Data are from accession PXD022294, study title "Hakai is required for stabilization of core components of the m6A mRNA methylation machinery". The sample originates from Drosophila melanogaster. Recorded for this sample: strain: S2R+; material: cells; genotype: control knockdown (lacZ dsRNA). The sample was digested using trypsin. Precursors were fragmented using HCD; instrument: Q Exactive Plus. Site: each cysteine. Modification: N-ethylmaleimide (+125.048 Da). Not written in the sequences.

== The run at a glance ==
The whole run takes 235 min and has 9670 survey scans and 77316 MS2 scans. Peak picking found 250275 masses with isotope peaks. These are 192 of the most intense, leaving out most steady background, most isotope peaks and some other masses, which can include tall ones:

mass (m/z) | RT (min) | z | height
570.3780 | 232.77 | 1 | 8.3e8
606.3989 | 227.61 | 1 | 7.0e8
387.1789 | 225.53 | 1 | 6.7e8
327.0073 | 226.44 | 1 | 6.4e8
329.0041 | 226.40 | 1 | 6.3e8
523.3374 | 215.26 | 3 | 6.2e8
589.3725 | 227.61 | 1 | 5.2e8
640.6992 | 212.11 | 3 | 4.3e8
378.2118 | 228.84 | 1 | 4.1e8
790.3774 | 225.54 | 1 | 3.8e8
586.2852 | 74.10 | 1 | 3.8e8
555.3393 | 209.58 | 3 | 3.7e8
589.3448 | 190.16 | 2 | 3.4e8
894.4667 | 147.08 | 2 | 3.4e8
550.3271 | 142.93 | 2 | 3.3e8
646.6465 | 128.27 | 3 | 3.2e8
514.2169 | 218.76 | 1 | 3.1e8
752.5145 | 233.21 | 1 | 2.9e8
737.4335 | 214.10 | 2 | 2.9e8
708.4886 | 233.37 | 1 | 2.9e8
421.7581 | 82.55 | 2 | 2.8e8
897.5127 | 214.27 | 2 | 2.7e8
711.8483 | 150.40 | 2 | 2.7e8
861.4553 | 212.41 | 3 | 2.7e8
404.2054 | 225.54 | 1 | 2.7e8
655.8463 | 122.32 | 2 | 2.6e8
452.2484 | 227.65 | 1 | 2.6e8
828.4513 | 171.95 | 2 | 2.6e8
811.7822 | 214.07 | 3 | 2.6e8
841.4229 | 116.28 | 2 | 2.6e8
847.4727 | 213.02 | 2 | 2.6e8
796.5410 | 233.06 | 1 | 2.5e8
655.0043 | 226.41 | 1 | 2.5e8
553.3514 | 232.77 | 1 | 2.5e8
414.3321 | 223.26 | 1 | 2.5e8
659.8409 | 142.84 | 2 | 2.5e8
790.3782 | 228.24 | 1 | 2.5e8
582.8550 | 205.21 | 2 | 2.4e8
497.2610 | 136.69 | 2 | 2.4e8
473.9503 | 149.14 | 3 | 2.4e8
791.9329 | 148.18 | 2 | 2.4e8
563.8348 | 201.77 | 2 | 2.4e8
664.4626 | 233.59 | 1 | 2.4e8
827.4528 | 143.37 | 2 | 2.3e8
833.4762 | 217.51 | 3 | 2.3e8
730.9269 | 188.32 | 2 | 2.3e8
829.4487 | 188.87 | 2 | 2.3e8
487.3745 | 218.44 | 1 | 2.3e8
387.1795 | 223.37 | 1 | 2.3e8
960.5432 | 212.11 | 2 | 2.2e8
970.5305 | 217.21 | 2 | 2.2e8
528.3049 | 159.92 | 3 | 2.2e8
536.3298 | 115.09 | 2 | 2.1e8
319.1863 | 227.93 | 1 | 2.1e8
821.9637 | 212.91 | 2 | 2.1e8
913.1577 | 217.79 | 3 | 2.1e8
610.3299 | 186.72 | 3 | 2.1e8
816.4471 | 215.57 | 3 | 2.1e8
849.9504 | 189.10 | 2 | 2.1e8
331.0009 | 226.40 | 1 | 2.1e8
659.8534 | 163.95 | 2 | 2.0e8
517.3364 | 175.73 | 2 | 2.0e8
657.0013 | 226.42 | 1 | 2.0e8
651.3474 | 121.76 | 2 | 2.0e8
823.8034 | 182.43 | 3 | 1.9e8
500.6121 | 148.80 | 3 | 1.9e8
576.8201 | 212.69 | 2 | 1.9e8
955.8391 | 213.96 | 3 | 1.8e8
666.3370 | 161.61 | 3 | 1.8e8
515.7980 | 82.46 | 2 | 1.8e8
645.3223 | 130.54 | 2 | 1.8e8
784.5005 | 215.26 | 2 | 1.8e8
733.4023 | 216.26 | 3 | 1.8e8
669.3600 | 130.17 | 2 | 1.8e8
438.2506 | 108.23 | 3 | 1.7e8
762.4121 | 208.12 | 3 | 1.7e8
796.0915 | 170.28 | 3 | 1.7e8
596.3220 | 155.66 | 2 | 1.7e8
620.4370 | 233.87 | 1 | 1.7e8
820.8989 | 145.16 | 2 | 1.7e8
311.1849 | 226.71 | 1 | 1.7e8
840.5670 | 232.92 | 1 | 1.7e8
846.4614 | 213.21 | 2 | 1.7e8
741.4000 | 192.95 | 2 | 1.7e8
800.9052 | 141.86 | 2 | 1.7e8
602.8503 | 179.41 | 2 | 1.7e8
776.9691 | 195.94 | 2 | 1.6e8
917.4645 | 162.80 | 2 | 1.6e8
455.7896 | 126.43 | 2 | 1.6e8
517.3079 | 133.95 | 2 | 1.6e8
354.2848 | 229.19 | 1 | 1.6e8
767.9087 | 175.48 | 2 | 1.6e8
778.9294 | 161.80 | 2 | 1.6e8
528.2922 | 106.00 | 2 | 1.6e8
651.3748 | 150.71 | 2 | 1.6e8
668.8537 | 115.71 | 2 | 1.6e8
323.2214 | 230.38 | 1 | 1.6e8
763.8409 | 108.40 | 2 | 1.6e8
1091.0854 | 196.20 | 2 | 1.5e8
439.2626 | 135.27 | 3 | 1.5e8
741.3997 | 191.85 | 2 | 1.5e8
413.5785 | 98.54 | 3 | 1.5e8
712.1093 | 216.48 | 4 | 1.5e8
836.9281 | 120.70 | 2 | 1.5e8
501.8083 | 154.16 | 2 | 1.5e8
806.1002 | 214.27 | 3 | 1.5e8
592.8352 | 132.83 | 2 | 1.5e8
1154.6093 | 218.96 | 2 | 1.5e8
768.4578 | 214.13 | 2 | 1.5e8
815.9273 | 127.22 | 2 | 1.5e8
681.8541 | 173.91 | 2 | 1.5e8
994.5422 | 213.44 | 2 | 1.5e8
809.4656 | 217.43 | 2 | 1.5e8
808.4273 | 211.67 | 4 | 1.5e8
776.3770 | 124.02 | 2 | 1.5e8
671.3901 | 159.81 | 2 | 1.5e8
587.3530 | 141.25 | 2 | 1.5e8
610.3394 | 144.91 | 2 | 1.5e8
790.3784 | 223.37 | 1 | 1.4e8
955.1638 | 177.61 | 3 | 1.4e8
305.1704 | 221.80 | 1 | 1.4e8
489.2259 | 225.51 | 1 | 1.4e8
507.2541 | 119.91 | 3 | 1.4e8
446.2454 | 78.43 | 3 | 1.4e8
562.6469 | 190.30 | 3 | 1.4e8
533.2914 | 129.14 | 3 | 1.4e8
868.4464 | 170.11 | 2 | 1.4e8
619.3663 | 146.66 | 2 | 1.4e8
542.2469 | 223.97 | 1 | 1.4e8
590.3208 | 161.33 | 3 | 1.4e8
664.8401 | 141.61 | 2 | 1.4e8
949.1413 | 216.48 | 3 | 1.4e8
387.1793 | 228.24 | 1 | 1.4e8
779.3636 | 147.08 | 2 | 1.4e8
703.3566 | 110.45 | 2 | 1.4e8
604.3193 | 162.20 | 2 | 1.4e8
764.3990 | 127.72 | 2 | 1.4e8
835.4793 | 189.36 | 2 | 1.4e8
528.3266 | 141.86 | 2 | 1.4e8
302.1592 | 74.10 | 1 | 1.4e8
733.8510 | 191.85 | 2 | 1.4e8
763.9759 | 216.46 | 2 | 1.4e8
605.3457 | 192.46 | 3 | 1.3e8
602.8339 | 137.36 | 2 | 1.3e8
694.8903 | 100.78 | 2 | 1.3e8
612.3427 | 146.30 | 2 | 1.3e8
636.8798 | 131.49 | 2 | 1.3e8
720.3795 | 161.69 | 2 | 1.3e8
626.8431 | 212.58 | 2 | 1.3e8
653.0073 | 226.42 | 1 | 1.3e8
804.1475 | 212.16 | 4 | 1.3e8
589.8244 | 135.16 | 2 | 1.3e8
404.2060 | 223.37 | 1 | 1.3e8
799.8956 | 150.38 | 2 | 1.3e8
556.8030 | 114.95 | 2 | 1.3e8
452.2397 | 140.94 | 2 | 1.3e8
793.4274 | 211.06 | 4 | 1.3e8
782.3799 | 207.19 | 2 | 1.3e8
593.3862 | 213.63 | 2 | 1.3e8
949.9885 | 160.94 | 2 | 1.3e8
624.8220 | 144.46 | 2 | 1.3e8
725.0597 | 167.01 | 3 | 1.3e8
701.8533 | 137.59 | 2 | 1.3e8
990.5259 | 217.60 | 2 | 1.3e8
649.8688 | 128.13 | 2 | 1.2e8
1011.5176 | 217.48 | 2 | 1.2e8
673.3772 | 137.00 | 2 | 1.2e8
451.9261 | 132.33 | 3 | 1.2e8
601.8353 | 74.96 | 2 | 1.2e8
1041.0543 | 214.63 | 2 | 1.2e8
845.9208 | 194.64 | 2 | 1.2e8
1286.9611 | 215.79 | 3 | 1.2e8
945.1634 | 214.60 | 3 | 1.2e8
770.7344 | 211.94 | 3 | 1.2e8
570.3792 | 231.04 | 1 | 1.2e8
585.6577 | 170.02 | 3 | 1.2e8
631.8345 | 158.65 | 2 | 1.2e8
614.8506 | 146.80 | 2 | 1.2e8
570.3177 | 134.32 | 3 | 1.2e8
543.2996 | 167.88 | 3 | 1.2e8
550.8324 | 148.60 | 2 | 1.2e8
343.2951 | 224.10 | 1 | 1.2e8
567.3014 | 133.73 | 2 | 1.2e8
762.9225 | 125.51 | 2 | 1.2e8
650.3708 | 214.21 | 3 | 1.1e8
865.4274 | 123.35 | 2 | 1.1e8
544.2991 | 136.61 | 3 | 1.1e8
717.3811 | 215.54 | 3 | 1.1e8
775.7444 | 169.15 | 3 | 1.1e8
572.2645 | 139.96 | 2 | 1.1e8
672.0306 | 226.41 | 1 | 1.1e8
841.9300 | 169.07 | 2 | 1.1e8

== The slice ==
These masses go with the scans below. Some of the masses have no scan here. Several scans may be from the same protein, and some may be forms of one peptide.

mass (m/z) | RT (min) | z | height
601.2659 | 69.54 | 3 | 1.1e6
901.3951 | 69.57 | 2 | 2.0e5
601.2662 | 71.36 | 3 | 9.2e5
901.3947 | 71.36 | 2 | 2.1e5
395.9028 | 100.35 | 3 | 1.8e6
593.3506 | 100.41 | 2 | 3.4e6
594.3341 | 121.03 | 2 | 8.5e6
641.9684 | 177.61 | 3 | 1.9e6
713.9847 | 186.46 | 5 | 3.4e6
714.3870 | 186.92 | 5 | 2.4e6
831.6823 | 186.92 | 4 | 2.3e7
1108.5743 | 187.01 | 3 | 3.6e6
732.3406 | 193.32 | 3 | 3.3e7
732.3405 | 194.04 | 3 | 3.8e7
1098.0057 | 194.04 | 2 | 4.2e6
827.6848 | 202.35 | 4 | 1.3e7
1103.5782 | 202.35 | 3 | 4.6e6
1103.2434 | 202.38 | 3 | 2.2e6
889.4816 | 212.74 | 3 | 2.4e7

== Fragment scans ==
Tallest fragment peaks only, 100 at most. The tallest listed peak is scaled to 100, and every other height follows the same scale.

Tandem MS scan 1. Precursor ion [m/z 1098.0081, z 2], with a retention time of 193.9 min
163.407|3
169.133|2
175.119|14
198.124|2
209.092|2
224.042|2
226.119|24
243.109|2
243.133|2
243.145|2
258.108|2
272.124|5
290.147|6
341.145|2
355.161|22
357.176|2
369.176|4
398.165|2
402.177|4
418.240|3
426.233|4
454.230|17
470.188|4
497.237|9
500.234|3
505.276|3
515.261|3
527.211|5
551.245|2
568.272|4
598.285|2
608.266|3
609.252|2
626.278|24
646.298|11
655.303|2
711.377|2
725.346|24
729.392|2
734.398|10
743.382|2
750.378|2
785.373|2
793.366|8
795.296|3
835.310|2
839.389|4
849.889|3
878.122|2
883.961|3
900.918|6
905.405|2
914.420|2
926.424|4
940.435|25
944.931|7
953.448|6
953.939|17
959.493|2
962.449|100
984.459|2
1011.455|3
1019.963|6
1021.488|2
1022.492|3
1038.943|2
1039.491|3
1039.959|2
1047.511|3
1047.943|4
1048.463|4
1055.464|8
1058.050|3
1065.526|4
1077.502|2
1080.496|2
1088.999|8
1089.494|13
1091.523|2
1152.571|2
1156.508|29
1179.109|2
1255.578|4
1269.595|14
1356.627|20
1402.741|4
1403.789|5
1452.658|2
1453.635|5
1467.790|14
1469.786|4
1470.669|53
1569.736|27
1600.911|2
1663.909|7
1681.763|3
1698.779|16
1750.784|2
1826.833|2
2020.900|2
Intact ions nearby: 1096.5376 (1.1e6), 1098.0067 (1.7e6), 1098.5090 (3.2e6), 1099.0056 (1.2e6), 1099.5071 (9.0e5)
Annotated peaks: y1 at 175.119; internal-PQ-CO at 198.124; internal-PQ at 226.119; internal-QE at 258.108; b3 at 272.124; y2 at 290.147; internal-DPQ at 341.145; internal-PQE at 355.161; internal-QEV at 357.176; b4 at 369.176; internal-GDPQ at 398.165; y3 at 418.240; internal-PQEV at 454.230; internal-DPQE at 470.188; b5 at 497.237; internal-PQEVN at 568.272; a6 at 598.285; b6-H2O at 608.266; b6-NH3 at 609.252; b6 at 626.278; y4 at 646.298; internal-PQEVNS at 655.303; b7 at 725.346; y12++ at 785.373; y5 at 793.366; b8 at 839.389; y13++ at 849.889; y14-NH3++ at 905.405; b9 at 926.424; y6 at 940.435; b16-NH3++ at 944.931; y15-NH3++ at 953.939; y15++ at 962.449; y16-NH3++ at 1011.455; y16++ at 1019.963; b10-H2O at 1021.488; b10-H2O iso1 at 1022.492; y17-NH3++ at 1039.959; y7 at 1055.464; parent-H2O++ at 1088.999; parent-NH3++ at 1089.494; y8 at 1156.508; b12 at 1255.578; y9 at 1269.595; y10 at 1356.627; y11-H2O at 1452.658; y11-NH3 at 1453.635; y11 at 1470.669; y12 at 1569.736; y13-NH3 at 1681.763; y13 at 1698.779; y14 at 1826.833; b17 at 2020.900
Suggested sequence: VGDPQEVNSITDFFCKDR (confident, 99%)

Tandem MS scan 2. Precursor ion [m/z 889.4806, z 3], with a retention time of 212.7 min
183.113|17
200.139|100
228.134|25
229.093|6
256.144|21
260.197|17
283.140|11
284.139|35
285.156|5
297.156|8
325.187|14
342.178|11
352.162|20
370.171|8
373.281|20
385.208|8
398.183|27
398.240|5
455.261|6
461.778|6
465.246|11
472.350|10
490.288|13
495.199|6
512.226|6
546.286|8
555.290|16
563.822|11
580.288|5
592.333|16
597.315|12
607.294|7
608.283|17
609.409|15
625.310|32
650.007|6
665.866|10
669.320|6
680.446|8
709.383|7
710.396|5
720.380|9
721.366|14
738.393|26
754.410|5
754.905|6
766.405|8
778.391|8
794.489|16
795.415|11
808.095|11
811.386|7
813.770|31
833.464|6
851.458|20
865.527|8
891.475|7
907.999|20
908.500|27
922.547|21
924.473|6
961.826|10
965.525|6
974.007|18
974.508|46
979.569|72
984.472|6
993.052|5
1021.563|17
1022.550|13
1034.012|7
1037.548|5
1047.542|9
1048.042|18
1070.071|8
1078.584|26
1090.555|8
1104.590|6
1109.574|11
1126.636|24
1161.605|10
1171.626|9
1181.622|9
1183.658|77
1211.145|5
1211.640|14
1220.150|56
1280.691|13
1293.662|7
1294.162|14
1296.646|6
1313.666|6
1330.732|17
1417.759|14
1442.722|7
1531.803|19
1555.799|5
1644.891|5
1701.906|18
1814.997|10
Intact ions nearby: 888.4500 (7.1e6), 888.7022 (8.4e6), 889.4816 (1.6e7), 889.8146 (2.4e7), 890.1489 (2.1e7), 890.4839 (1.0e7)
Annotated peaks: a2 at 200.139; b2 at 228.134; internal-NGG at 229.093; internal-PW-CO at 256.144; y2 at 260.197; internal-PW at 284.139; internal-GLN at 285.156; b3 at 325.187; internal-NGGI at 342.178; y3 at 373.281; internal-PWN at 398.183; internal-IGLN at 398.240; y9++ at 461.778; y4 at 472.350; y10++ at 490.288; internal-PWNGG at 512.226; y11++ at 563.822; y12++ at 592.333; a5 at 597.315; b5-H2O at 607.294; b5-NH3 at 608.283; y5 at 609.409; b5 at 625.310; y13++ at 665.866; y6 at 680.446; y14++ at 709.383; y15++ at 766.405; y7 at 794.489; y24+++ at 813.770; y17++ at 851.458; y8 at 865.527; y18++ at 907.999; y18++ iso1 at 908.500; y9 at 922.547; b9 at 965.525; y10 at 979.569; y20++ at 993.052; y21++ at 1021.563; b10 at 1022.550; y22-NH3++ at 1070.071; y22++ at 1078.584; y11 at 1126.636; y23++ at 1171.626; y12 at 1183.658; y24-H2O++ at 1211.145; y24-NH3++ at 1211.640; y24++ at 1220.150; y13 at 1330.732; y14 at 1417.759; y15 at 1531.803; y16 at 1644.891; y17 at 1701.906; y18 at 1814.997
Suggested sequence: NLPWNGGIIGLNSFGFGGANAHVILK (confident, 99%)

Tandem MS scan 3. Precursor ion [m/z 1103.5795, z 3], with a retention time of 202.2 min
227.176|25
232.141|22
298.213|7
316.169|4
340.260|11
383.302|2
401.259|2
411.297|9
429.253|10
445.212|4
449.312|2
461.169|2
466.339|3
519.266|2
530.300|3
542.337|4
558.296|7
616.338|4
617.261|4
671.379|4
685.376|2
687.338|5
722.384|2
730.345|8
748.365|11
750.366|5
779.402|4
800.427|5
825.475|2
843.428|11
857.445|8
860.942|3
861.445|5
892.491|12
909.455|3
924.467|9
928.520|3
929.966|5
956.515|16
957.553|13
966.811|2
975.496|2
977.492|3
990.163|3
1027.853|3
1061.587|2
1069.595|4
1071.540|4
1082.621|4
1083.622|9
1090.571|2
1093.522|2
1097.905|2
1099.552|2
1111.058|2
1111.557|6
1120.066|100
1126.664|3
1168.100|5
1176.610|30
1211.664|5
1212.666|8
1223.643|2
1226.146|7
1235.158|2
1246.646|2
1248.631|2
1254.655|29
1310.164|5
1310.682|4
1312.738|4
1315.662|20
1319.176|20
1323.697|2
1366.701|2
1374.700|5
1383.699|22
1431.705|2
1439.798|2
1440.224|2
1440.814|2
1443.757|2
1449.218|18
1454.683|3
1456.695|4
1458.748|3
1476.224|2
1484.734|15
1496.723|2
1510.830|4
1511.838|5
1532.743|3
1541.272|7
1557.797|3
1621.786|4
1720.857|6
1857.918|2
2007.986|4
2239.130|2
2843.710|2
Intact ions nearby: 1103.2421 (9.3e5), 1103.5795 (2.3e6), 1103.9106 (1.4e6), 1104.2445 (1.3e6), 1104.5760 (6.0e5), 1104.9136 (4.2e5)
Annotated peaks: b2 at 227.176; y2 at 232.141; internal-LIA at 298.213; internal-IAM at 316.169; b3 at 340.260; a4 at 383.302; b4 at 411.297; internal-LIAM at 429.253; internal-IAME at 445.212; internal-AMEE at 461.169; internal-PGNLH at 519.266; b5 at 542.337; y6 at 616.338; b6 at 671.379; y13++ at 722.384; y7 at 779.402; b7 at 800.427; b8 at 857.445; y15++ at 860.942; y15++ iso1 at 861.445; y8 at 892.491; b17-NH3++ at 924.467; a9 at 928.520; b9 at 956.515; y17-NH3++ at 977.492; y27+++ at 990.163; y28+++ at 1027.853; b10 at 1069.595; y19++ at 1071.540; y20-H2O++ at 1111.058; y20-NH3++ at 1111.557; y20++ at 1120.066; y21-NH3++ at 1168.100; y21++ at 1176.610; y22++ at 1226.146; y23++ at 1254.655; y24-H2O++ at 1310.164; y12 at 1315.662; y24++ at 1319.176; b25-NH3++ at 1366.701; y25-H2O++ at 1374.700; y25++ at 1383.699; y26-H2O++ at 1440.224; y13 at 1443.757; y26++ at 1449.218; y27-NH3++ at 1476.224; y27++ at 1484.734; y28++ at 1541.272; y14 at 1557.797; y15 at 1720.857; y16 at 1857.918; y20 at 2239.130
Suggested sequence: ILIAMEEGVIPGNLHYNKPNPDLYGLVDGR via the M+1 peak (confident, 99%)

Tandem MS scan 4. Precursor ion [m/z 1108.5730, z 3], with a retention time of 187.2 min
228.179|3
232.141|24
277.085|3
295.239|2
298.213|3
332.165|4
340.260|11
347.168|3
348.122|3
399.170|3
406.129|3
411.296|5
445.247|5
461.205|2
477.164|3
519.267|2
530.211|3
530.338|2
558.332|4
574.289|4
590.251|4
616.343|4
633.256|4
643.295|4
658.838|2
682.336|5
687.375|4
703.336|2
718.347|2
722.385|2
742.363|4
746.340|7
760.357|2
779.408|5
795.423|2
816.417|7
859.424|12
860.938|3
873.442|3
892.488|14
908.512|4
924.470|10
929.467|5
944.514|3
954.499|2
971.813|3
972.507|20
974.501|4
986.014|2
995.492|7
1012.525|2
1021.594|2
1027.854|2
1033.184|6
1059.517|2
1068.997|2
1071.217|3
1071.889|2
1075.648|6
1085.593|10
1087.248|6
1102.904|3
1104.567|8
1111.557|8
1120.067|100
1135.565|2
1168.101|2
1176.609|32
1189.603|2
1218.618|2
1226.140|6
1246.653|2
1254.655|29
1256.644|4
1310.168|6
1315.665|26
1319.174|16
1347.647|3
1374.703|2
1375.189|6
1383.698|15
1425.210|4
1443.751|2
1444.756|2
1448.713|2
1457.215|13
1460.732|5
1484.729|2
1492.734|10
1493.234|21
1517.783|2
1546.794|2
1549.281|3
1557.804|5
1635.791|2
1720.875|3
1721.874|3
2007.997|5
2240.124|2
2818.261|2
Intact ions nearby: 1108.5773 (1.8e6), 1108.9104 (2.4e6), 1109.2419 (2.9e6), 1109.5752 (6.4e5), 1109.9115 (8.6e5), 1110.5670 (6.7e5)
Annotated peaks: y2 at 232.141; internal-M(ox)E at 277.085; internal-LIA at 298.213; internal-IAM(ox) at 332.165; b3 at 340.260; y3 at 347.168; internal-AM(ox)E at 348.122; internal-M(ox)EE at 406.129; b4 at 411.296; internal-LIAM(ox) at 445.247; internal-IAM(ox)E at 461.205; internal-AM(ox)EE at 477.164; internal-PGNLH at 519.267; a5 at 530.338; b5 at 558.332; y6 at 616.343; internal-PGNLHY at 682.336; b6 at 687.375; y13++ at 722.385; y7 at 779.408; b7 at 816.417; y15++ at 860.938; b8 at 873.442; y8 at 892.488; b9-CH4SO at 908.512; y16++ at 929.467; a9 at 944.514; b9-H2O at 954.499; b9 at 972.507; y17++ at 986.014; y27+++ at 995.492; b10-CH4SO at 1021.594; y28+++ at 1033.184; b10 at 1085.593; parent-CH4SO+++ at 1087.248; parent-NH3+++ at 1102.904; y10 at 1104.567; y20-NH3++ at 1111.557; y20++ at 1120.067; y21-NH3++ at 1168.101; y21++ at 1176.609; y11 at 1218.618; y22++ at 1226.140; y23++ at 1254.655; y24-H2O++ at 1310.168; y12 at 1315.665; y24++ at 1319.174; b25-NH3++ at 1374.703; y25-NH3++ at 1375.189; y25++ at 1383.698; y26-CH4SO++ at 1425.210; y13 at 1443.751; y13 iso1 at 1444.756; y26-NH3++ at 1448.713; y26++ at 1457.215; y27-CH4SO++ at 1460.732; y27++ at 1492.734; y27++ iso1 at 1493.234; b28++ at 1546.794; y28++ at 1549.281; y14 at 1557.804; y15 at 1720.875; y15 iso1 at 1721.874
Suggested sequence: ILIAM(ox)EEGVIPGNLHYNKPNPDLYGLVDGR (confident, 99%)

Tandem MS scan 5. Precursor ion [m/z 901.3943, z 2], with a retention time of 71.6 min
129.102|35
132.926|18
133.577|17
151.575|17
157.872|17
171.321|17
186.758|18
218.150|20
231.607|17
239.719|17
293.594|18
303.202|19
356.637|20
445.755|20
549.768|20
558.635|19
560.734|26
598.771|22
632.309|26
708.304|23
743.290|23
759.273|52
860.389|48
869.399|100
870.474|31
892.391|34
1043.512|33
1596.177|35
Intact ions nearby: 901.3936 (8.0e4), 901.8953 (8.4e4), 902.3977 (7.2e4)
Annotated peaks: y1-H2O at 129.102; y2 at 218.150; y5 at 632.309; b14++ at 743.290; b7 at 759.273; parent-CH4SO++ at 869.399; parent-H2O++ at 892.391; y10 at 1043.512
Suggested sequence: SNM(ox)GHSEPASGVCSVAK (fairly confident, 90%)

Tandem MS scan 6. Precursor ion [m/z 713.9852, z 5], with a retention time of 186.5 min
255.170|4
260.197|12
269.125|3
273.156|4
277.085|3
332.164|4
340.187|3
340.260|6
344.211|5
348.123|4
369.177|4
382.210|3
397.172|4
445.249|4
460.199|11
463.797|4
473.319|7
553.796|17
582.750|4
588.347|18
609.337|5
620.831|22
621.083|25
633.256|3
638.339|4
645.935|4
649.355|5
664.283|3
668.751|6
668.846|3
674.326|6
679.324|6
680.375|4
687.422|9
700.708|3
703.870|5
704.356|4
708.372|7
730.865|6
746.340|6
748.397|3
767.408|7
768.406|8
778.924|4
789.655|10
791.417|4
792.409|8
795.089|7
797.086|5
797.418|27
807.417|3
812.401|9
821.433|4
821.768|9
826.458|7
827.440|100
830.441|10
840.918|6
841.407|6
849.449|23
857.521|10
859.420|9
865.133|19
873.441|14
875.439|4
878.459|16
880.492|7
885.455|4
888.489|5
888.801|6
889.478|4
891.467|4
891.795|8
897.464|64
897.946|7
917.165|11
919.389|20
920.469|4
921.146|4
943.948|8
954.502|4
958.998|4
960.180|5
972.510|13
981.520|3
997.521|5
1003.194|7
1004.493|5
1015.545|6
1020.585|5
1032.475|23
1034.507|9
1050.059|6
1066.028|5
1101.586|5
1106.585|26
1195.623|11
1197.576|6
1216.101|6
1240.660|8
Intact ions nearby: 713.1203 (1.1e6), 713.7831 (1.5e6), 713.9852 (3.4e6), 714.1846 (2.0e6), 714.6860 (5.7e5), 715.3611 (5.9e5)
Annotated peaks: y2 at 260.197; internal-PGN at 269.125; internal-IAM(ox) at 332.164; b3 at 340.260; y6++ at 344.211; internal-AM(ox)E at 348.123; internal-IPGN at 382.210; internal-LIAM(ox) at 445.249; y4 at 473.319; y5 at 588.347; y29^5 at 645.935; y6 at 687.422; y14++ at 778.924; y21+++ at 795.089; y22+++ at 827.440; y8 at 857.521; y23+++ at 865.133; b8 at 873.441; y25+++ at 917.165; b9-H2O at 954.502; b9 at 972.510; y17++ at 981.520; y27+++ at 1003.194; y9 at 1020.585; y18++ at 1050.059; y22++ at 1240.660
Suggested sequence: ILIAM(ox)EEGVIPGNLHYNKPNPDLYGLVDGRLK via the M+1 peak (confident, 99%)

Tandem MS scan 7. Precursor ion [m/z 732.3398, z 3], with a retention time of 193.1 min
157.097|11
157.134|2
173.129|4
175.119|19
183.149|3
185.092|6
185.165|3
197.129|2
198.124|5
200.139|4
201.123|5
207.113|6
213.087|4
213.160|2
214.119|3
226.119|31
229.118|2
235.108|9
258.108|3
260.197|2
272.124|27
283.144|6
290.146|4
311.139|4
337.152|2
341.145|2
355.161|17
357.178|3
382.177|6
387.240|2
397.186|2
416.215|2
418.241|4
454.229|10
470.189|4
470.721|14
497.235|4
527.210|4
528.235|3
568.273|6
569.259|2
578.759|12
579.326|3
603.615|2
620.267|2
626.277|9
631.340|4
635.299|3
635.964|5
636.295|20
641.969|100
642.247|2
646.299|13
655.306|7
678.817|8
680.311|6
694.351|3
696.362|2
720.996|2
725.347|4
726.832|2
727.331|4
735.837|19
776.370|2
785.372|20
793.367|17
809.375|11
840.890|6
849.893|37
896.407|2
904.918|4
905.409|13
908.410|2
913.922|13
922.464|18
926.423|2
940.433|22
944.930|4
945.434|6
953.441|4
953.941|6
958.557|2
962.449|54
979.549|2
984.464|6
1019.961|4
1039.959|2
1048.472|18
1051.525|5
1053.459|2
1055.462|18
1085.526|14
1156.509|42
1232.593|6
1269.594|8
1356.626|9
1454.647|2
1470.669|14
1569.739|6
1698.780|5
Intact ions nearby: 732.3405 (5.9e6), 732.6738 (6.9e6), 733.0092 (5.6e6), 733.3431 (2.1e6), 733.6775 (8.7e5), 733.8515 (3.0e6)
The same neutral mass as scan 1, in a different charge state. Recurring here: that scan's y10, y11, y12, y12++, y13, y13++, y15++ and y16++.
Annotated peaks: b2 at 157.097; internal-SI-CO at 173.129; y1 at 175.119; internal-DP-CO at 185.092; internal-PQ-CO at 198.124; internal-SI at 201.123; internal-DP at 213.087; internal-VN at 214.119; internal-PQ at 226.119; internal-EV at 229.118; internal-QE at 258.108; b3 at 272.124; y2 at 290.146; internal-PQE-H2O at 337.152; internal-DPQ at 341.145; internal-PQE at 355.161; internal-QEV at 357.178; y5++ at 397.186; internal-NSIT at 416.215; y3 at 418.241; internal-PQEV at 454.229; internal-DPQE at 470.189; y6++ at 470.721; b5 at 497.235; y7++ at 528.235; internal-PQEVN at 568.273; y8++ at 578.759; b6 at 626.277; y9++ at 635.299; y15+++ at 641.969; y4 at 646.299; internal-PQEVNS at 655.306; y10++ at 678.817; y16+++ at 680.311; b7 at 725.347; y11-H2O++ at 726.832; y11-NH3++ at 727.331; y11++ at 735.837; y12-H2O++ at 776.370; y12++ at 785.372; y5 at 793.367; y13-H2O++ at 840.890; y13++ at 849.893; y14-H2O++ at 904.918; y14-NH3++ at 905.409; b9-H2O at 908.410; y14++ at 913.922; b9 at 926.423; y6 at 940.433; b16-NH3++ at 944.930; b16-NH3++ iso1 at 945.434; b16++ at 953.441; y15-NH3++ at 953.941; y15++ at 962.449; y16++ at 1019.961; y17-NH3++ at 1039.959; y17++ at 1048.472; y7 at 1055.462; y8 at 1156.509; y9 at 1269.594; y10 at 1356.626; y11 at 1470.669; y12 at 1569.739; y13 at 1698.780
Suggested sequence: VGDPQEVNSITDFFCKDR (confident, 99%)

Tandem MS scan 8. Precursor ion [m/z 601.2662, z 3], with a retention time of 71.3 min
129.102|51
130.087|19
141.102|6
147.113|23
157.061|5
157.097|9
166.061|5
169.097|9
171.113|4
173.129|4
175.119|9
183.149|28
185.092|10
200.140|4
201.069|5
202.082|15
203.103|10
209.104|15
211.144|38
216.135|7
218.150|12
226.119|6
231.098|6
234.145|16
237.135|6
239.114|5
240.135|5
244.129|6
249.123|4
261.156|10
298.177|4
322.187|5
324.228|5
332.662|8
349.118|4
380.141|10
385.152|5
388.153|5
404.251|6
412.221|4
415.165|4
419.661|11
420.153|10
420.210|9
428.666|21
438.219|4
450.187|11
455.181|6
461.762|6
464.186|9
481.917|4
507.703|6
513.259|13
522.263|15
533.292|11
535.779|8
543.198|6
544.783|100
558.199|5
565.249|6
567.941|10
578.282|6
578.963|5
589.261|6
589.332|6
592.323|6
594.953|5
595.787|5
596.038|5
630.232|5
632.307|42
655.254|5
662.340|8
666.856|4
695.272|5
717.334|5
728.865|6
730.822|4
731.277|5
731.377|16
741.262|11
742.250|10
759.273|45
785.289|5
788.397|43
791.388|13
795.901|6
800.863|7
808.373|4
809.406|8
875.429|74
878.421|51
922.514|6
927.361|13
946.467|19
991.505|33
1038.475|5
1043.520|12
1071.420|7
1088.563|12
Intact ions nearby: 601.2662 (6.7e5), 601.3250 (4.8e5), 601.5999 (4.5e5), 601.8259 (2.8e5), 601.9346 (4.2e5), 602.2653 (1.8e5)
The same neutral mass as scan 5, at another charge and at about the same time. Shared peaks include scan 5's b7, y2, y5 and y10.
Annotated peaks: y1-H2O at 129.102; y1-NH3 at 130.087; internal-PA-CO at 141.102; y1 at 147.113; internal-GV at 157.097; internal-PA at 169.097; internal-VA at 171.113; y2-H2O at 200.140; b2 at 202.082; y2 at 218.150; internal-SGV-H2O at 226.119; internal-SGV at 244.129; b3 at 349.118; b7++ at 380.141; internal-GVC at 385.152; y4 at 404.251; internal-PASGV at 412.221; internal-VCS at 415.165; b8-H2O++ at 419.661; b8-NH3++ at 420.153; b8++ at 428.666; y8++ at 438.219; b9-H2O++ at 455.181; b9++ at 464.186; b10++ at 507.703; y10-H2O++ at 513.259; y10++ at 522.263; b5 at 543.198; b6 at 630.232; y5 at 632.307; b7-CH4SO at 695.272; a7 at 731.277; y6 at 731.377; b7-H2O at 741.262; b7-NH3 at 742.250; b7 at 759.273; y7 at 788.397; y15++ at 800.863; y8 at 875.429; b9 at 927.361; y9 at 946.467; y10 at 1043.520; b11 at 1071.420
Suggested sequence: SNM(ox)GHSEPASGVCSVAK (confident, 99%)
Likely also present: SPTHQQEEEHTGVKFEIGESK (4+), giving b2 at 185.092; y2 at 234.145; y4 at 420.210; y5 at 533.292; y6 at 662.340; y7 at 809.406

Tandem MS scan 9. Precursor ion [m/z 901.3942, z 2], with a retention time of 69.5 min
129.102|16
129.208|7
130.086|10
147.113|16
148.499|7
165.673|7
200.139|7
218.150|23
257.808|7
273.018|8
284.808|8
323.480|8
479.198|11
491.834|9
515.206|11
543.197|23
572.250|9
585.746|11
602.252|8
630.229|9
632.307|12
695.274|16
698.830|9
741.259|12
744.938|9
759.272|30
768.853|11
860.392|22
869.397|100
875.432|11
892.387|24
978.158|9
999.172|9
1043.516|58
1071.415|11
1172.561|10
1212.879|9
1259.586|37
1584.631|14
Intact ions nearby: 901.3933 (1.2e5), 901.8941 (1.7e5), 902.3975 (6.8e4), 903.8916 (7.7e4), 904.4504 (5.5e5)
The same precursor as scan 5, but 2 min earlier. Shared peaks include that scan's b7, y2, y5 and y10.
Annotated peaks: y1-H2O at 129.102; y1-NH3 at 130.086; y1 at 147.113; y2-H2O at 200.139; y2 at 218.150; b5-CH4SO at 479.198; a5 at 515.206; b5 at 543.197; b12++ at 585.746; b6 at 630.229; y5 at 632.307; b7-CH4SO at 695.274; y13++ at 698.830; b7-H2O at 741.259; b7 at 759.272; parent-CH4SO++ at 869.397; y8 at 875.432; parent-H2O++ at 892.387; y10 at 1043.516; b11 at 1071.415; y11 at 1172.561; y12 at 1259.586; b15 at 1584.631
Suggested sequence: SNM(ox)GHSEPASGVCSVAK (confident, 99%)

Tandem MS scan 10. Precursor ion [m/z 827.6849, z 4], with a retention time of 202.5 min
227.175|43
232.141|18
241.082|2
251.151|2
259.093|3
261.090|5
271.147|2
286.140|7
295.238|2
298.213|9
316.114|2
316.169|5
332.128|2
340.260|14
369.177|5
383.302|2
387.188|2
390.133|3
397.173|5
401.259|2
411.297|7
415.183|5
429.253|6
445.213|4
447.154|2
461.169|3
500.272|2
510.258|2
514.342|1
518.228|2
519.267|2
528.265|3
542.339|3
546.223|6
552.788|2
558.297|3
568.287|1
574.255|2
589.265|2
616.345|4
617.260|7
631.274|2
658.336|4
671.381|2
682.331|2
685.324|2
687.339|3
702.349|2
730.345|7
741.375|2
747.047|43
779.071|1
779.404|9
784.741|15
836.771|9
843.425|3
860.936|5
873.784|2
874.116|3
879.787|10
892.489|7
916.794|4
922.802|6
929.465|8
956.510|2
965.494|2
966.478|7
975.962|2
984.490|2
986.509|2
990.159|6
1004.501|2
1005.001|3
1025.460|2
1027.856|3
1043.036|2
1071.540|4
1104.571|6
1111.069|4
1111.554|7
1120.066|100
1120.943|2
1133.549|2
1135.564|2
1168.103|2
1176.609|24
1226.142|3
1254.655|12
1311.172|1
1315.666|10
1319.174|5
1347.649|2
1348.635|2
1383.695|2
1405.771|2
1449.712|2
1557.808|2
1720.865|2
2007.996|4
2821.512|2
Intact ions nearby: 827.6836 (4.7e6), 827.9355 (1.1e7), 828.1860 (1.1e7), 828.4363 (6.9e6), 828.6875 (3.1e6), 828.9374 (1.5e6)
Relative to scan 4, the neutral mass is about 15.99 Da lighter. Shared peaks include scan 4's y15++, y16++, y20++, y21++, y22++, y23++, y24++ and y25++. Shifted by that mass, divided by the ion's charge: scan 4's b5 to 542.339, b6 to 671.381, b9 to 956.510, y27+++ to 990.159, y28+++ to 1027.856.
Annotated peaks: b2 at 227.175; y2 at 232.141; internal-EE-H2O at 241.082; internal-LH at 251.151; internal-EE at 259.093; internal-ME at 261.090; internal-EGV at 286.140; internal-LIA at 298.213; internal-EEG at 316.114; internal-IAM at 316.169; internal-AME at 332.128; b3 at 340.260; a4 at 383.302; internal-MEE at 390.133; b4 at 411.297; internal-EEGV at 415.183; internal-LIAM at 429.253; internal-IAME at 445.213; internal-MEEG at 447.154; internal-AMEE at 461.169; a5 at 514.342; internal-PGNLH at 519.267; b5 at 542.339; y10++ at 552.788; y6 at 616.345; y12++ at 658.336; b6 at 671.381; internal-PGNLHY at 682.331; y20+++ at 747.047; y7 at 779.404; y21+++ at 784.741; y23+++ at 836.771; y15++ at 860.936; y24+++ at 879.787; y8 at 892.489; y25+++ at 922.802; y16++ at 929.465; b9 at 956.510; y26+++ at 966.478; y27+++ at 990.159; y28+++ at 1027.856; y18++ at 1043.036; y19++ at 1071.540; y10 at 1104.571; y20-H2O++ at 1111.069; y20-NH3++ at 1111.554; y20++ at 1120.066; y21-NH3++ at 1168.103; y21++ at 1176.609; y22++ at 1226.142; y23++ at 1254.655; y12 at 1315.666; y24++ at 1319.174; y25++ at 1383.695; y14 at 1557.808; y15 at 1720.865
Suggested sequence: ILIAMEEGVIPGNLHYNKPNPDLYGLVDGR (confident, 99%)

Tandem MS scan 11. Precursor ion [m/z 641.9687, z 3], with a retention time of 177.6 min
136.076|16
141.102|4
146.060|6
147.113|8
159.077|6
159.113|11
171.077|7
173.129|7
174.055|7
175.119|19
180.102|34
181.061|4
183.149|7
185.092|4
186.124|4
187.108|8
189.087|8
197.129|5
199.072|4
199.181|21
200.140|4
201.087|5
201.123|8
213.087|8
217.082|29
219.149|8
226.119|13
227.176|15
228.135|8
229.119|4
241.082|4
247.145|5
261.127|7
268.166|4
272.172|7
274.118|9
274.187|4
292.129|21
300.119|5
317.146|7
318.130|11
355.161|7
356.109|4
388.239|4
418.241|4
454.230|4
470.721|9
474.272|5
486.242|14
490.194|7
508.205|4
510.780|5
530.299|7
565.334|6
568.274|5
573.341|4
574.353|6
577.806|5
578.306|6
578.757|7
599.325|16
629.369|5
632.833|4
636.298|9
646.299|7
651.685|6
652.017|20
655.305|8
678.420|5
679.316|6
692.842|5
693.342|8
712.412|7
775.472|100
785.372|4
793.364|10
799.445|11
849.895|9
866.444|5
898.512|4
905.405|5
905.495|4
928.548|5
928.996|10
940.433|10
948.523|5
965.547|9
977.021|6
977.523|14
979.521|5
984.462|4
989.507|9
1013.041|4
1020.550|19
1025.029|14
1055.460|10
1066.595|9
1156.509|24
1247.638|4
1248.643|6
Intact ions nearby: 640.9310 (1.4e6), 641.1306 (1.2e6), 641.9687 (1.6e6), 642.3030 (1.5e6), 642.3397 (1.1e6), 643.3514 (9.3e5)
Relative to scan 7, this peptide measures about 271.11 Da lighter. The peaks in common include scan 7's y5, y6, y6++, y7, y8, y8++, y12++ and y13++. Shifted by that mass: that scan's b5 to 226.119 (b2 here), b6 to 355.161 (b3 here), b7 to 454.230 (b4 here), b9 to 655.305 (b6 here).
Annotated peaks: y1 at 175.119; b2 at 226.119; b3 at 355.161; y3 at 418.241; b4 at 454.230; y6++ at 470.721; b5 at 568.274; y8++ at 578.757; parent-NH3+++ at 636.298; y4 at 646.299; b6 at 655.305; y12++ at 785.372; y5 at 793.364; y13++ at 849.895; y14-NH3++ at 905.405; y6 at 940.433; b9 at 984.462; y7 at 1055.460; y8 at 1156.509
Suggested sequence: PQEVNSITDFFCKDR (confident, 99%)

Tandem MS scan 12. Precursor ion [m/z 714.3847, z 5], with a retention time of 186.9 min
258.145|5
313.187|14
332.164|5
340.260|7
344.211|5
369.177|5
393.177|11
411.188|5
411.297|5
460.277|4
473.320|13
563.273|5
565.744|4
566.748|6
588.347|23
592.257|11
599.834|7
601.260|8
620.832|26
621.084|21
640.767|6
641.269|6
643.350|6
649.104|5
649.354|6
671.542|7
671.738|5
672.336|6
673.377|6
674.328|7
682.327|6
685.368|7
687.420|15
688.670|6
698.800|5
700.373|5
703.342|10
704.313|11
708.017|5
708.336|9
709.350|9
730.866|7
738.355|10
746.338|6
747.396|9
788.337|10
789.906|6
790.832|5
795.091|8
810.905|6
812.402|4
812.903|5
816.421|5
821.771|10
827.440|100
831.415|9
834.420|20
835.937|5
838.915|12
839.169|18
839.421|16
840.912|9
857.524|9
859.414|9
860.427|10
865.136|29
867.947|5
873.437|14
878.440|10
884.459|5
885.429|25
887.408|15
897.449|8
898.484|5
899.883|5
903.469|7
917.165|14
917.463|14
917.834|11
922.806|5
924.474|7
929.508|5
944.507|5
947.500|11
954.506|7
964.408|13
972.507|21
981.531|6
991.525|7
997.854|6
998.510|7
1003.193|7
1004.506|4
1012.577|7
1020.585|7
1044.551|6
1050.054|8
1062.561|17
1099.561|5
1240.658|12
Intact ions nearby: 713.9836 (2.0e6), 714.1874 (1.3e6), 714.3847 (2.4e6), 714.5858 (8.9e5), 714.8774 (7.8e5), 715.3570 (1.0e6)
Annotated peaks: internal-IAM(ox) at 332.164; b3 at 340.260; y6++ at 344.211; b4 at 411.297; y4 at 473.320; y5 at 588.347; y12++ at 673.377; internal-PGNLHY at 682.327; y6 at 687.420; y18+++ at 700.373; y21+++ at 795.091; b7 at 816.421; y22+++ at 827.440; y8 at 857.524; y23+++ at 865.136; b8 at 873.437; b24+++ at 903.469; y25+++ at 917.165; a9 at 944.507; b9-H2O at 954.506; b9 at 972.507; y17++ at 981.531; y27+++ at 1003.193; y9 at 1020.585; b19-H2O++ at 1044.551; y18++ at 1050.054; y22++ at 1240.658
Suggested sequence: ILIAM(ox)EEGVIPGNLHYNKPNPDLYGLVDGRLK via the M+3 peak (confident, 99%)

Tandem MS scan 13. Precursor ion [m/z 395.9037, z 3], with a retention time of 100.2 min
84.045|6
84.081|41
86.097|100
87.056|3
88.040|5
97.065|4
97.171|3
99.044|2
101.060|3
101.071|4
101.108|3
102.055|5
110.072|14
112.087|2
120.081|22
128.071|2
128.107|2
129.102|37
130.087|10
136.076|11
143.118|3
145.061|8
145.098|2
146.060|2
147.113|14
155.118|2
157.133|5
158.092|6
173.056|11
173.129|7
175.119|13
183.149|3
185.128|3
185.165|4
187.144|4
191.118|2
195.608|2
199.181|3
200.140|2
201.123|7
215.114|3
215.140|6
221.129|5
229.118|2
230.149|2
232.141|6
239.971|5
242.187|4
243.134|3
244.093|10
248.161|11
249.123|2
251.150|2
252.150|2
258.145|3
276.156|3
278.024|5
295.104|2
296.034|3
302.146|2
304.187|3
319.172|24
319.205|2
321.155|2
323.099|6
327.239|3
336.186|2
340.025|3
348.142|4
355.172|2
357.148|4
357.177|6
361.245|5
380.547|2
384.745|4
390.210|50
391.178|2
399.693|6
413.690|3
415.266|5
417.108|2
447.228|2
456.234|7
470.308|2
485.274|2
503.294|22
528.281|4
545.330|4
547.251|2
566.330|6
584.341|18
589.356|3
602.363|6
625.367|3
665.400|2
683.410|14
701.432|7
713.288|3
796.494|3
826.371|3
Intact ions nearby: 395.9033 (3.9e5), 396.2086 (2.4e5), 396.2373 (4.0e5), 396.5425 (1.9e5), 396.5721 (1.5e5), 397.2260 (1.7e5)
Annotated peaks: immonium K-NH3 at 84.081; immonium L/I at 86.097; a1 at 88.040; immonium K at 101.108; immonium R-NH3 at 112.087; a2 at 145.061; internal-AL-CO at 157.133; y1-NH3 at 158.092; b2 at 173.056; y1 at 175.119; internal-AL at 185.128; y4++ at 195.608; y2-NH3 at 215.114; y2 at 232.141; internal-LK at 242.187; b3 at 244.093; y5++ at 252.150; y3-NH3 at 302.146; y3 at 319.172; internal-KVV at 327.239; b4 at 357.177; y4 at 390.210; y8++ at 415.266; b5 at 485.274; y5 at 503.294; b6-H2O at 566.330; b6 at 584.341; y6 at 602.363; b7-H2O at 665.400; b7 at 683.410; y7 at 701.432; b8 at 796.494
Suggested sequence: DGALKVVLASGR (confident, 99%)

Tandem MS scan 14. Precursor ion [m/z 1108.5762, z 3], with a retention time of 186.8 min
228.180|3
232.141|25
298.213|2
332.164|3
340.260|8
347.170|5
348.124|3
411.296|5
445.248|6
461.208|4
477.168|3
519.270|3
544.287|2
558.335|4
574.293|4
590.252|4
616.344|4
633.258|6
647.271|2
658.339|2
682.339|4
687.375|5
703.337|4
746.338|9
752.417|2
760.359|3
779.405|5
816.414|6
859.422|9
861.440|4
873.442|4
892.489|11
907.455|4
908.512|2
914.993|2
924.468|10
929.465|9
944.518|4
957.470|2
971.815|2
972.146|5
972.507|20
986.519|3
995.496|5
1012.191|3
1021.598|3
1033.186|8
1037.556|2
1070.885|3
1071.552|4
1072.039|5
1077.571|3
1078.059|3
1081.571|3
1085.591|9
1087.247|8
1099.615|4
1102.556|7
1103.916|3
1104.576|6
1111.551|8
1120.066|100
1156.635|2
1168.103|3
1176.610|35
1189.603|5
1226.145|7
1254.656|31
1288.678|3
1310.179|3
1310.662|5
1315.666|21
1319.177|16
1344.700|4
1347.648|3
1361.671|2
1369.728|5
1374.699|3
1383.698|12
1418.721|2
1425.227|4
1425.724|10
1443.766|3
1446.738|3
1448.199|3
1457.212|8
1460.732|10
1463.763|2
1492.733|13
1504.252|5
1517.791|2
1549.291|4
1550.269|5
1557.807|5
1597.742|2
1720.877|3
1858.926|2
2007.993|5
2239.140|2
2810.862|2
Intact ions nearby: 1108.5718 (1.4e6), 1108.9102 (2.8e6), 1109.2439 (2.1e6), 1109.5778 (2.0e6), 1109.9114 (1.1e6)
Same precursor as scan 4 and at about the same time. The peaks in common include that scan's y23++, y24++, y25++, y26++, y27++, y27+++, y28++ and y28+++.
Annotated peaks: y2 at 232.141; internal-LIA at 298.213; internal-IAM(ox) at 332.164; b3 at 340.260; y3 at 347.170; internal-AM(ox)E at 348.124; b4 at 411.296; internal-LIAM(ox) at 445.248; internal-IAM(ox)E at 461.208; internal-AM(ox)EE at 477.168; internal-PGNLH at 519.270; b5 at 558.335; y6 at 616.344; y12++ at 658.339; b6 at 687.375; b7-CH4SO at 752.417; y7 at 779.405; b7 at 816.414; b8 at 873.442; y8 at 892.489; b9-CH4SO at 908.512; y16++ at 929.465; a9 at 944.518; b9 at 972.507; y27+++ at 995.496; b10-CH4SO at 1021.598; y28+++ at 1033.186; y29+++ at 1070.885; y19++ at 1071.552; b10 at 1085.591; parent-CH4SO+++ at 1087.247; y10 at 1104.576; y20-NH3++ at 1111.551; y20++ at 1120.066; y21-NH3++ at 1168.103; y21++ at 1176.610; y22++ at 1226.145; y23++ at 1254.656; y24-H2O++ at 1310.179; y24-NH3++ at 1310.662; y12 at 1315.666; y24++ at 1319.177; b25-NH3++ at 1374.699; y25++ at 1383.698; y13 at 1443.766; y26-H2O++ at 1448.199; y26++ at 1457.212; y27-CH4SO++ at 1460.732; y27++ at 1492.733; y28++ at 1549.291; y14 at 1557.807; y15 at 1720.877; y20 at 2239.140
Suggested sequence: ILIAM(ox)EEGVIPGNLHYNKPNPDLYGLVDGR (confident, 99%)

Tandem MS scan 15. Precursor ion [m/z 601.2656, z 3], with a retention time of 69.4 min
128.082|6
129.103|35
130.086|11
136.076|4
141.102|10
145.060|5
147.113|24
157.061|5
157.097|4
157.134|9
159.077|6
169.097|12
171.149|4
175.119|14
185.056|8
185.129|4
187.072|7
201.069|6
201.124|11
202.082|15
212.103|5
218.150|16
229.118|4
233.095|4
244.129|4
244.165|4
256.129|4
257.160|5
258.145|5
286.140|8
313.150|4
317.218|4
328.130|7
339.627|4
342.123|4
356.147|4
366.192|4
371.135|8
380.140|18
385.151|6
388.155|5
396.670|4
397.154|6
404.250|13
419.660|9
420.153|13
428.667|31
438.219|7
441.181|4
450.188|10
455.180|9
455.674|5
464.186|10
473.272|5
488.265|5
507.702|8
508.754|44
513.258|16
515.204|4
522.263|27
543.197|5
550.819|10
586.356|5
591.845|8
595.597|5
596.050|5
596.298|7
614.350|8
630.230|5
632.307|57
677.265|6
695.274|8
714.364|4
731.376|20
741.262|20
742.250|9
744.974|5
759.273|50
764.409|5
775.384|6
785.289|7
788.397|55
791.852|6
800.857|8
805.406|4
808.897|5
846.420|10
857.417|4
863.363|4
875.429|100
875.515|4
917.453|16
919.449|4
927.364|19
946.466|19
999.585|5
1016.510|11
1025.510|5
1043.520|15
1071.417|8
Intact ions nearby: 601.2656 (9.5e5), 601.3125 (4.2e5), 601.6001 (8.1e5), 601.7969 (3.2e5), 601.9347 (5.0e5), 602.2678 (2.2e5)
Same neutral mass as scan 5, at another charge, but 2 min earlier. Recurring here: that scan's b7, y2, y5 and y10.
Annotated peaks: y1-H2O at 129.103; y1-NH3 at 130.086; internal-PA-CO at 141.102; internal-SG at 145.060; y1 at 147.113; internal-GV at 157.097; internal-AS at 159.077; internal-PA at 169.097; b2-NH3 at 185.056; y2-NH3 at 201.124; b2 at 202.082; y2 at 218.150; internal-SGV at 244.129; internal-PAS at 256.129; internal-SVA at 258.145; internal-PASG at 313.150; y3 at 317.218; internal-VC at 328.130; internal-M(ox)GH at 342.123; y6++ at 366.192; b7-H2O++ at 371.135; b7++ at 380.140; internal-GVC at 385.151; y4 at 404.250; b8-H2O++ at 419.660; b8-NH3++ at 420.153; b8++ at 428.667; y8++ at 438.219; b9-H2O++ at 455.180; b9-NH3++ at 455.674; b9++ at 464.186; b10++ at 507.702; y10-H2O++ at 513.258; a5 at 515.204; y10++ at 522.263; b5 at 543.197; parent-NH3+++ at 595.597; b6 at 630.230; y5 at 632.307; b7-CH4SO at 695.274; y6 at 731.376; b7-H2O at 741.262; b7-NH3 at 742.250; b7 at 759.273; y7 at 788.397; y15-H2O++ at 791.852; y15++ at 800.857; y8-H2O at 857.417; b9-CH4SO at 863.363; y8 at 875.429; b9 at 927.364; y9 at 946.466; y10-H2O at 1025.510; y10 at 1043.520; b11 at 1071.417
Suggested sequence: SNM(ox)GHSEPASGVCSVAK (confident, 99%)
Likely also present: DAVAAEEVAAEK (2+), giving b2 at 187.072; b3 at 286.140; y7 at 775.384; y8 at 846.420; y9 at 917.453

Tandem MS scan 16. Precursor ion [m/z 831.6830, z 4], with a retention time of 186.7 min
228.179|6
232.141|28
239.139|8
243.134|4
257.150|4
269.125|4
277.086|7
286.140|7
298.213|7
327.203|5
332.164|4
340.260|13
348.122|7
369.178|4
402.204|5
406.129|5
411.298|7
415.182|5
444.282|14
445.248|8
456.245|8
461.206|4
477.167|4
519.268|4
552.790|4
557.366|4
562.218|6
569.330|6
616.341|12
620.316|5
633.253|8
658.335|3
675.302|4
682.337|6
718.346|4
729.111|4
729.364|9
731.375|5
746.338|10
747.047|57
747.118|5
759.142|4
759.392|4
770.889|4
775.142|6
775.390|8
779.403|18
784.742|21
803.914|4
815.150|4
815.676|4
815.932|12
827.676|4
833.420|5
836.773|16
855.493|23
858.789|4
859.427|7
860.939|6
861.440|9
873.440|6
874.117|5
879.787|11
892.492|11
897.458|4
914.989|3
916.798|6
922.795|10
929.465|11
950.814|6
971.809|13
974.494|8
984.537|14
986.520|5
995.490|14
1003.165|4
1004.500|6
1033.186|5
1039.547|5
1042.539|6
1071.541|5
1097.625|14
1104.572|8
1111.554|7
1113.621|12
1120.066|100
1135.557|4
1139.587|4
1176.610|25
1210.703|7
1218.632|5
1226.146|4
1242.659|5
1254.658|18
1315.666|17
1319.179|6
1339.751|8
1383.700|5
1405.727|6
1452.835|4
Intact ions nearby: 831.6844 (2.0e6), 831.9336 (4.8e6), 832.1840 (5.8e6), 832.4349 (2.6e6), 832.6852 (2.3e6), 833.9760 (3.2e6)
The same neutral mass as scan 14, in a different charge state and at about the same time. Recurring here: that scan's y20++, y21++, y22++, y23++, y24++, y25++, y27+++ and y28+++.
Annotated peaks: y2 at 232.141; internal-PGN at 269.125; internal-M(ox)E at 277.086; internal-EGV at 286.140; internal-LIA at 298.213; internal-IAM(ox) at 332.164; b3 at 340.260; internal-AM(ox)E at 348.122; internal-M(ox)EE at 406.129; b4 at 411.298; internal-EEGV at 415.182; internal-LIAM(ox) at 445.248; internal-IAM(ox)E at 461.206; internal-AM(ox)EE at 477.167; internal-PGNLH at 519.268; y10++ at 552.790; y6 at 616.341; y12++ at 658.335; y20+++ at 747.047; y14-NH3++ at 770.889; y28++++ at 775.142; y28++++ iso1 at 775.390; y7 at 779.403; y21+++ at 784.742; y23+++ at 836.773; y15++ at 860.939; y15++ iso1 at 861.440; b8 at 873.440; y24+++ at 879.787; y8 at 892.492; y25+++ at 922.795; y16++ at 929.465; y26+++ at 971.809; y27+++ at 995.490; y28+++ at 1033.186; y19++ at 1071.541; y10 at 1104.572; y20-NH3++ at 1111.554; y20++ at 1120.066; y21++ at 1176.610; y22++ at 1226.146; y23++ at 1254.658; y12 at 1315.666; y24++ at 1319.179; y25++ at 1383.700
Suggested sequence: ILIAM(ox)EEGVIPGNLHYNKPNPDLYGLVDGR (confident, 99%)

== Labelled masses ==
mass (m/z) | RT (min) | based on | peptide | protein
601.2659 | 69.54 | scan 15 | SNM(ox)GHSEPASGVCSVAK | FASN1
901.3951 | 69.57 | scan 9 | SNM(ox)GHSEPASGVCSVAK | FASN1
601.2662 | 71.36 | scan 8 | SNM(ox)GHSEPASGVCSVAK | FASN1
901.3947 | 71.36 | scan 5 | SNM(ox)GHSEPASGVCSVAK | FASN1
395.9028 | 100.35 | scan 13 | DGALKVVLASGR | FASN1
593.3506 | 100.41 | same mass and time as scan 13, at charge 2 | DGALKVVLASGR | FASN1
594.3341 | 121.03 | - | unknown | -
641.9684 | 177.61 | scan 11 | PQEVNSITDFFCKDR | FASN1
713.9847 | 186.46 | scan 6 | ILIAM(ox)EEGVIPGNLHYNKPNPDLYGLVDGRLK via the M+1 peak | FASN1
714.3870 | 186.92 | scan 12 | ILIAM(ox)EEGVIPGNLHYNKPNPDLYGLVDGRLK via the M+3 peak | FASN1
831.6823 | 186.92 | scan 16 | ILIAM(ox)EEGVIPGNLHYNKPNPDLYGLVDGR | FASN1
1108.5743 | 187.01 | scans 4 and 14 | ILIAM(ox)EEGVIPGNLHYNKPNPDLYGLVDGR | FASN1
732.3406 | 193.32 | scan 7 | VGDPQEVNSITDFFCKDR | FASN1
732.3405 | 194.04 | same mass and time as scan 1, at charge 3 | VGDPQEVNSITDFFCKDR | FASN1
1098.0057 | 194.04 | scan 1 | VGDPQEVNSITDFFCKDR | FASN1
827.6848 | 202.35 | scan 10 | ILIAMEEGVIPGNLHYNKPNPDLYGLVDGR | FASN1
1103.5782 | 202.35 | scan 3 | ILIAMEEGVIPGNLHYNKPNPDLYGLVDGR via the M+1 peak | FASN1
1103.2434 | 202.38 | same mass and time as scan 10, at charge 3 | ILIAMEEGVIPGNLHYNKPNPDLYGLVDGR | FASN1
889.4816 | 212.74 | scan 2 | NLPWNGGIIGLNSFGFGGANAHVILK | FASN1

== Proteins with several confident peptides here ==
- Scans 1, 2, 3, 4, 5, 6, 7, 8, 9, 10, 11, 12, 13, 14, 15 and 16: 7 peptides of Fatty acid synthase (FASN1, B7Z001). These scans cover residues 439-456, 467-515, 520-545 and 557-568 of its 2540 residues.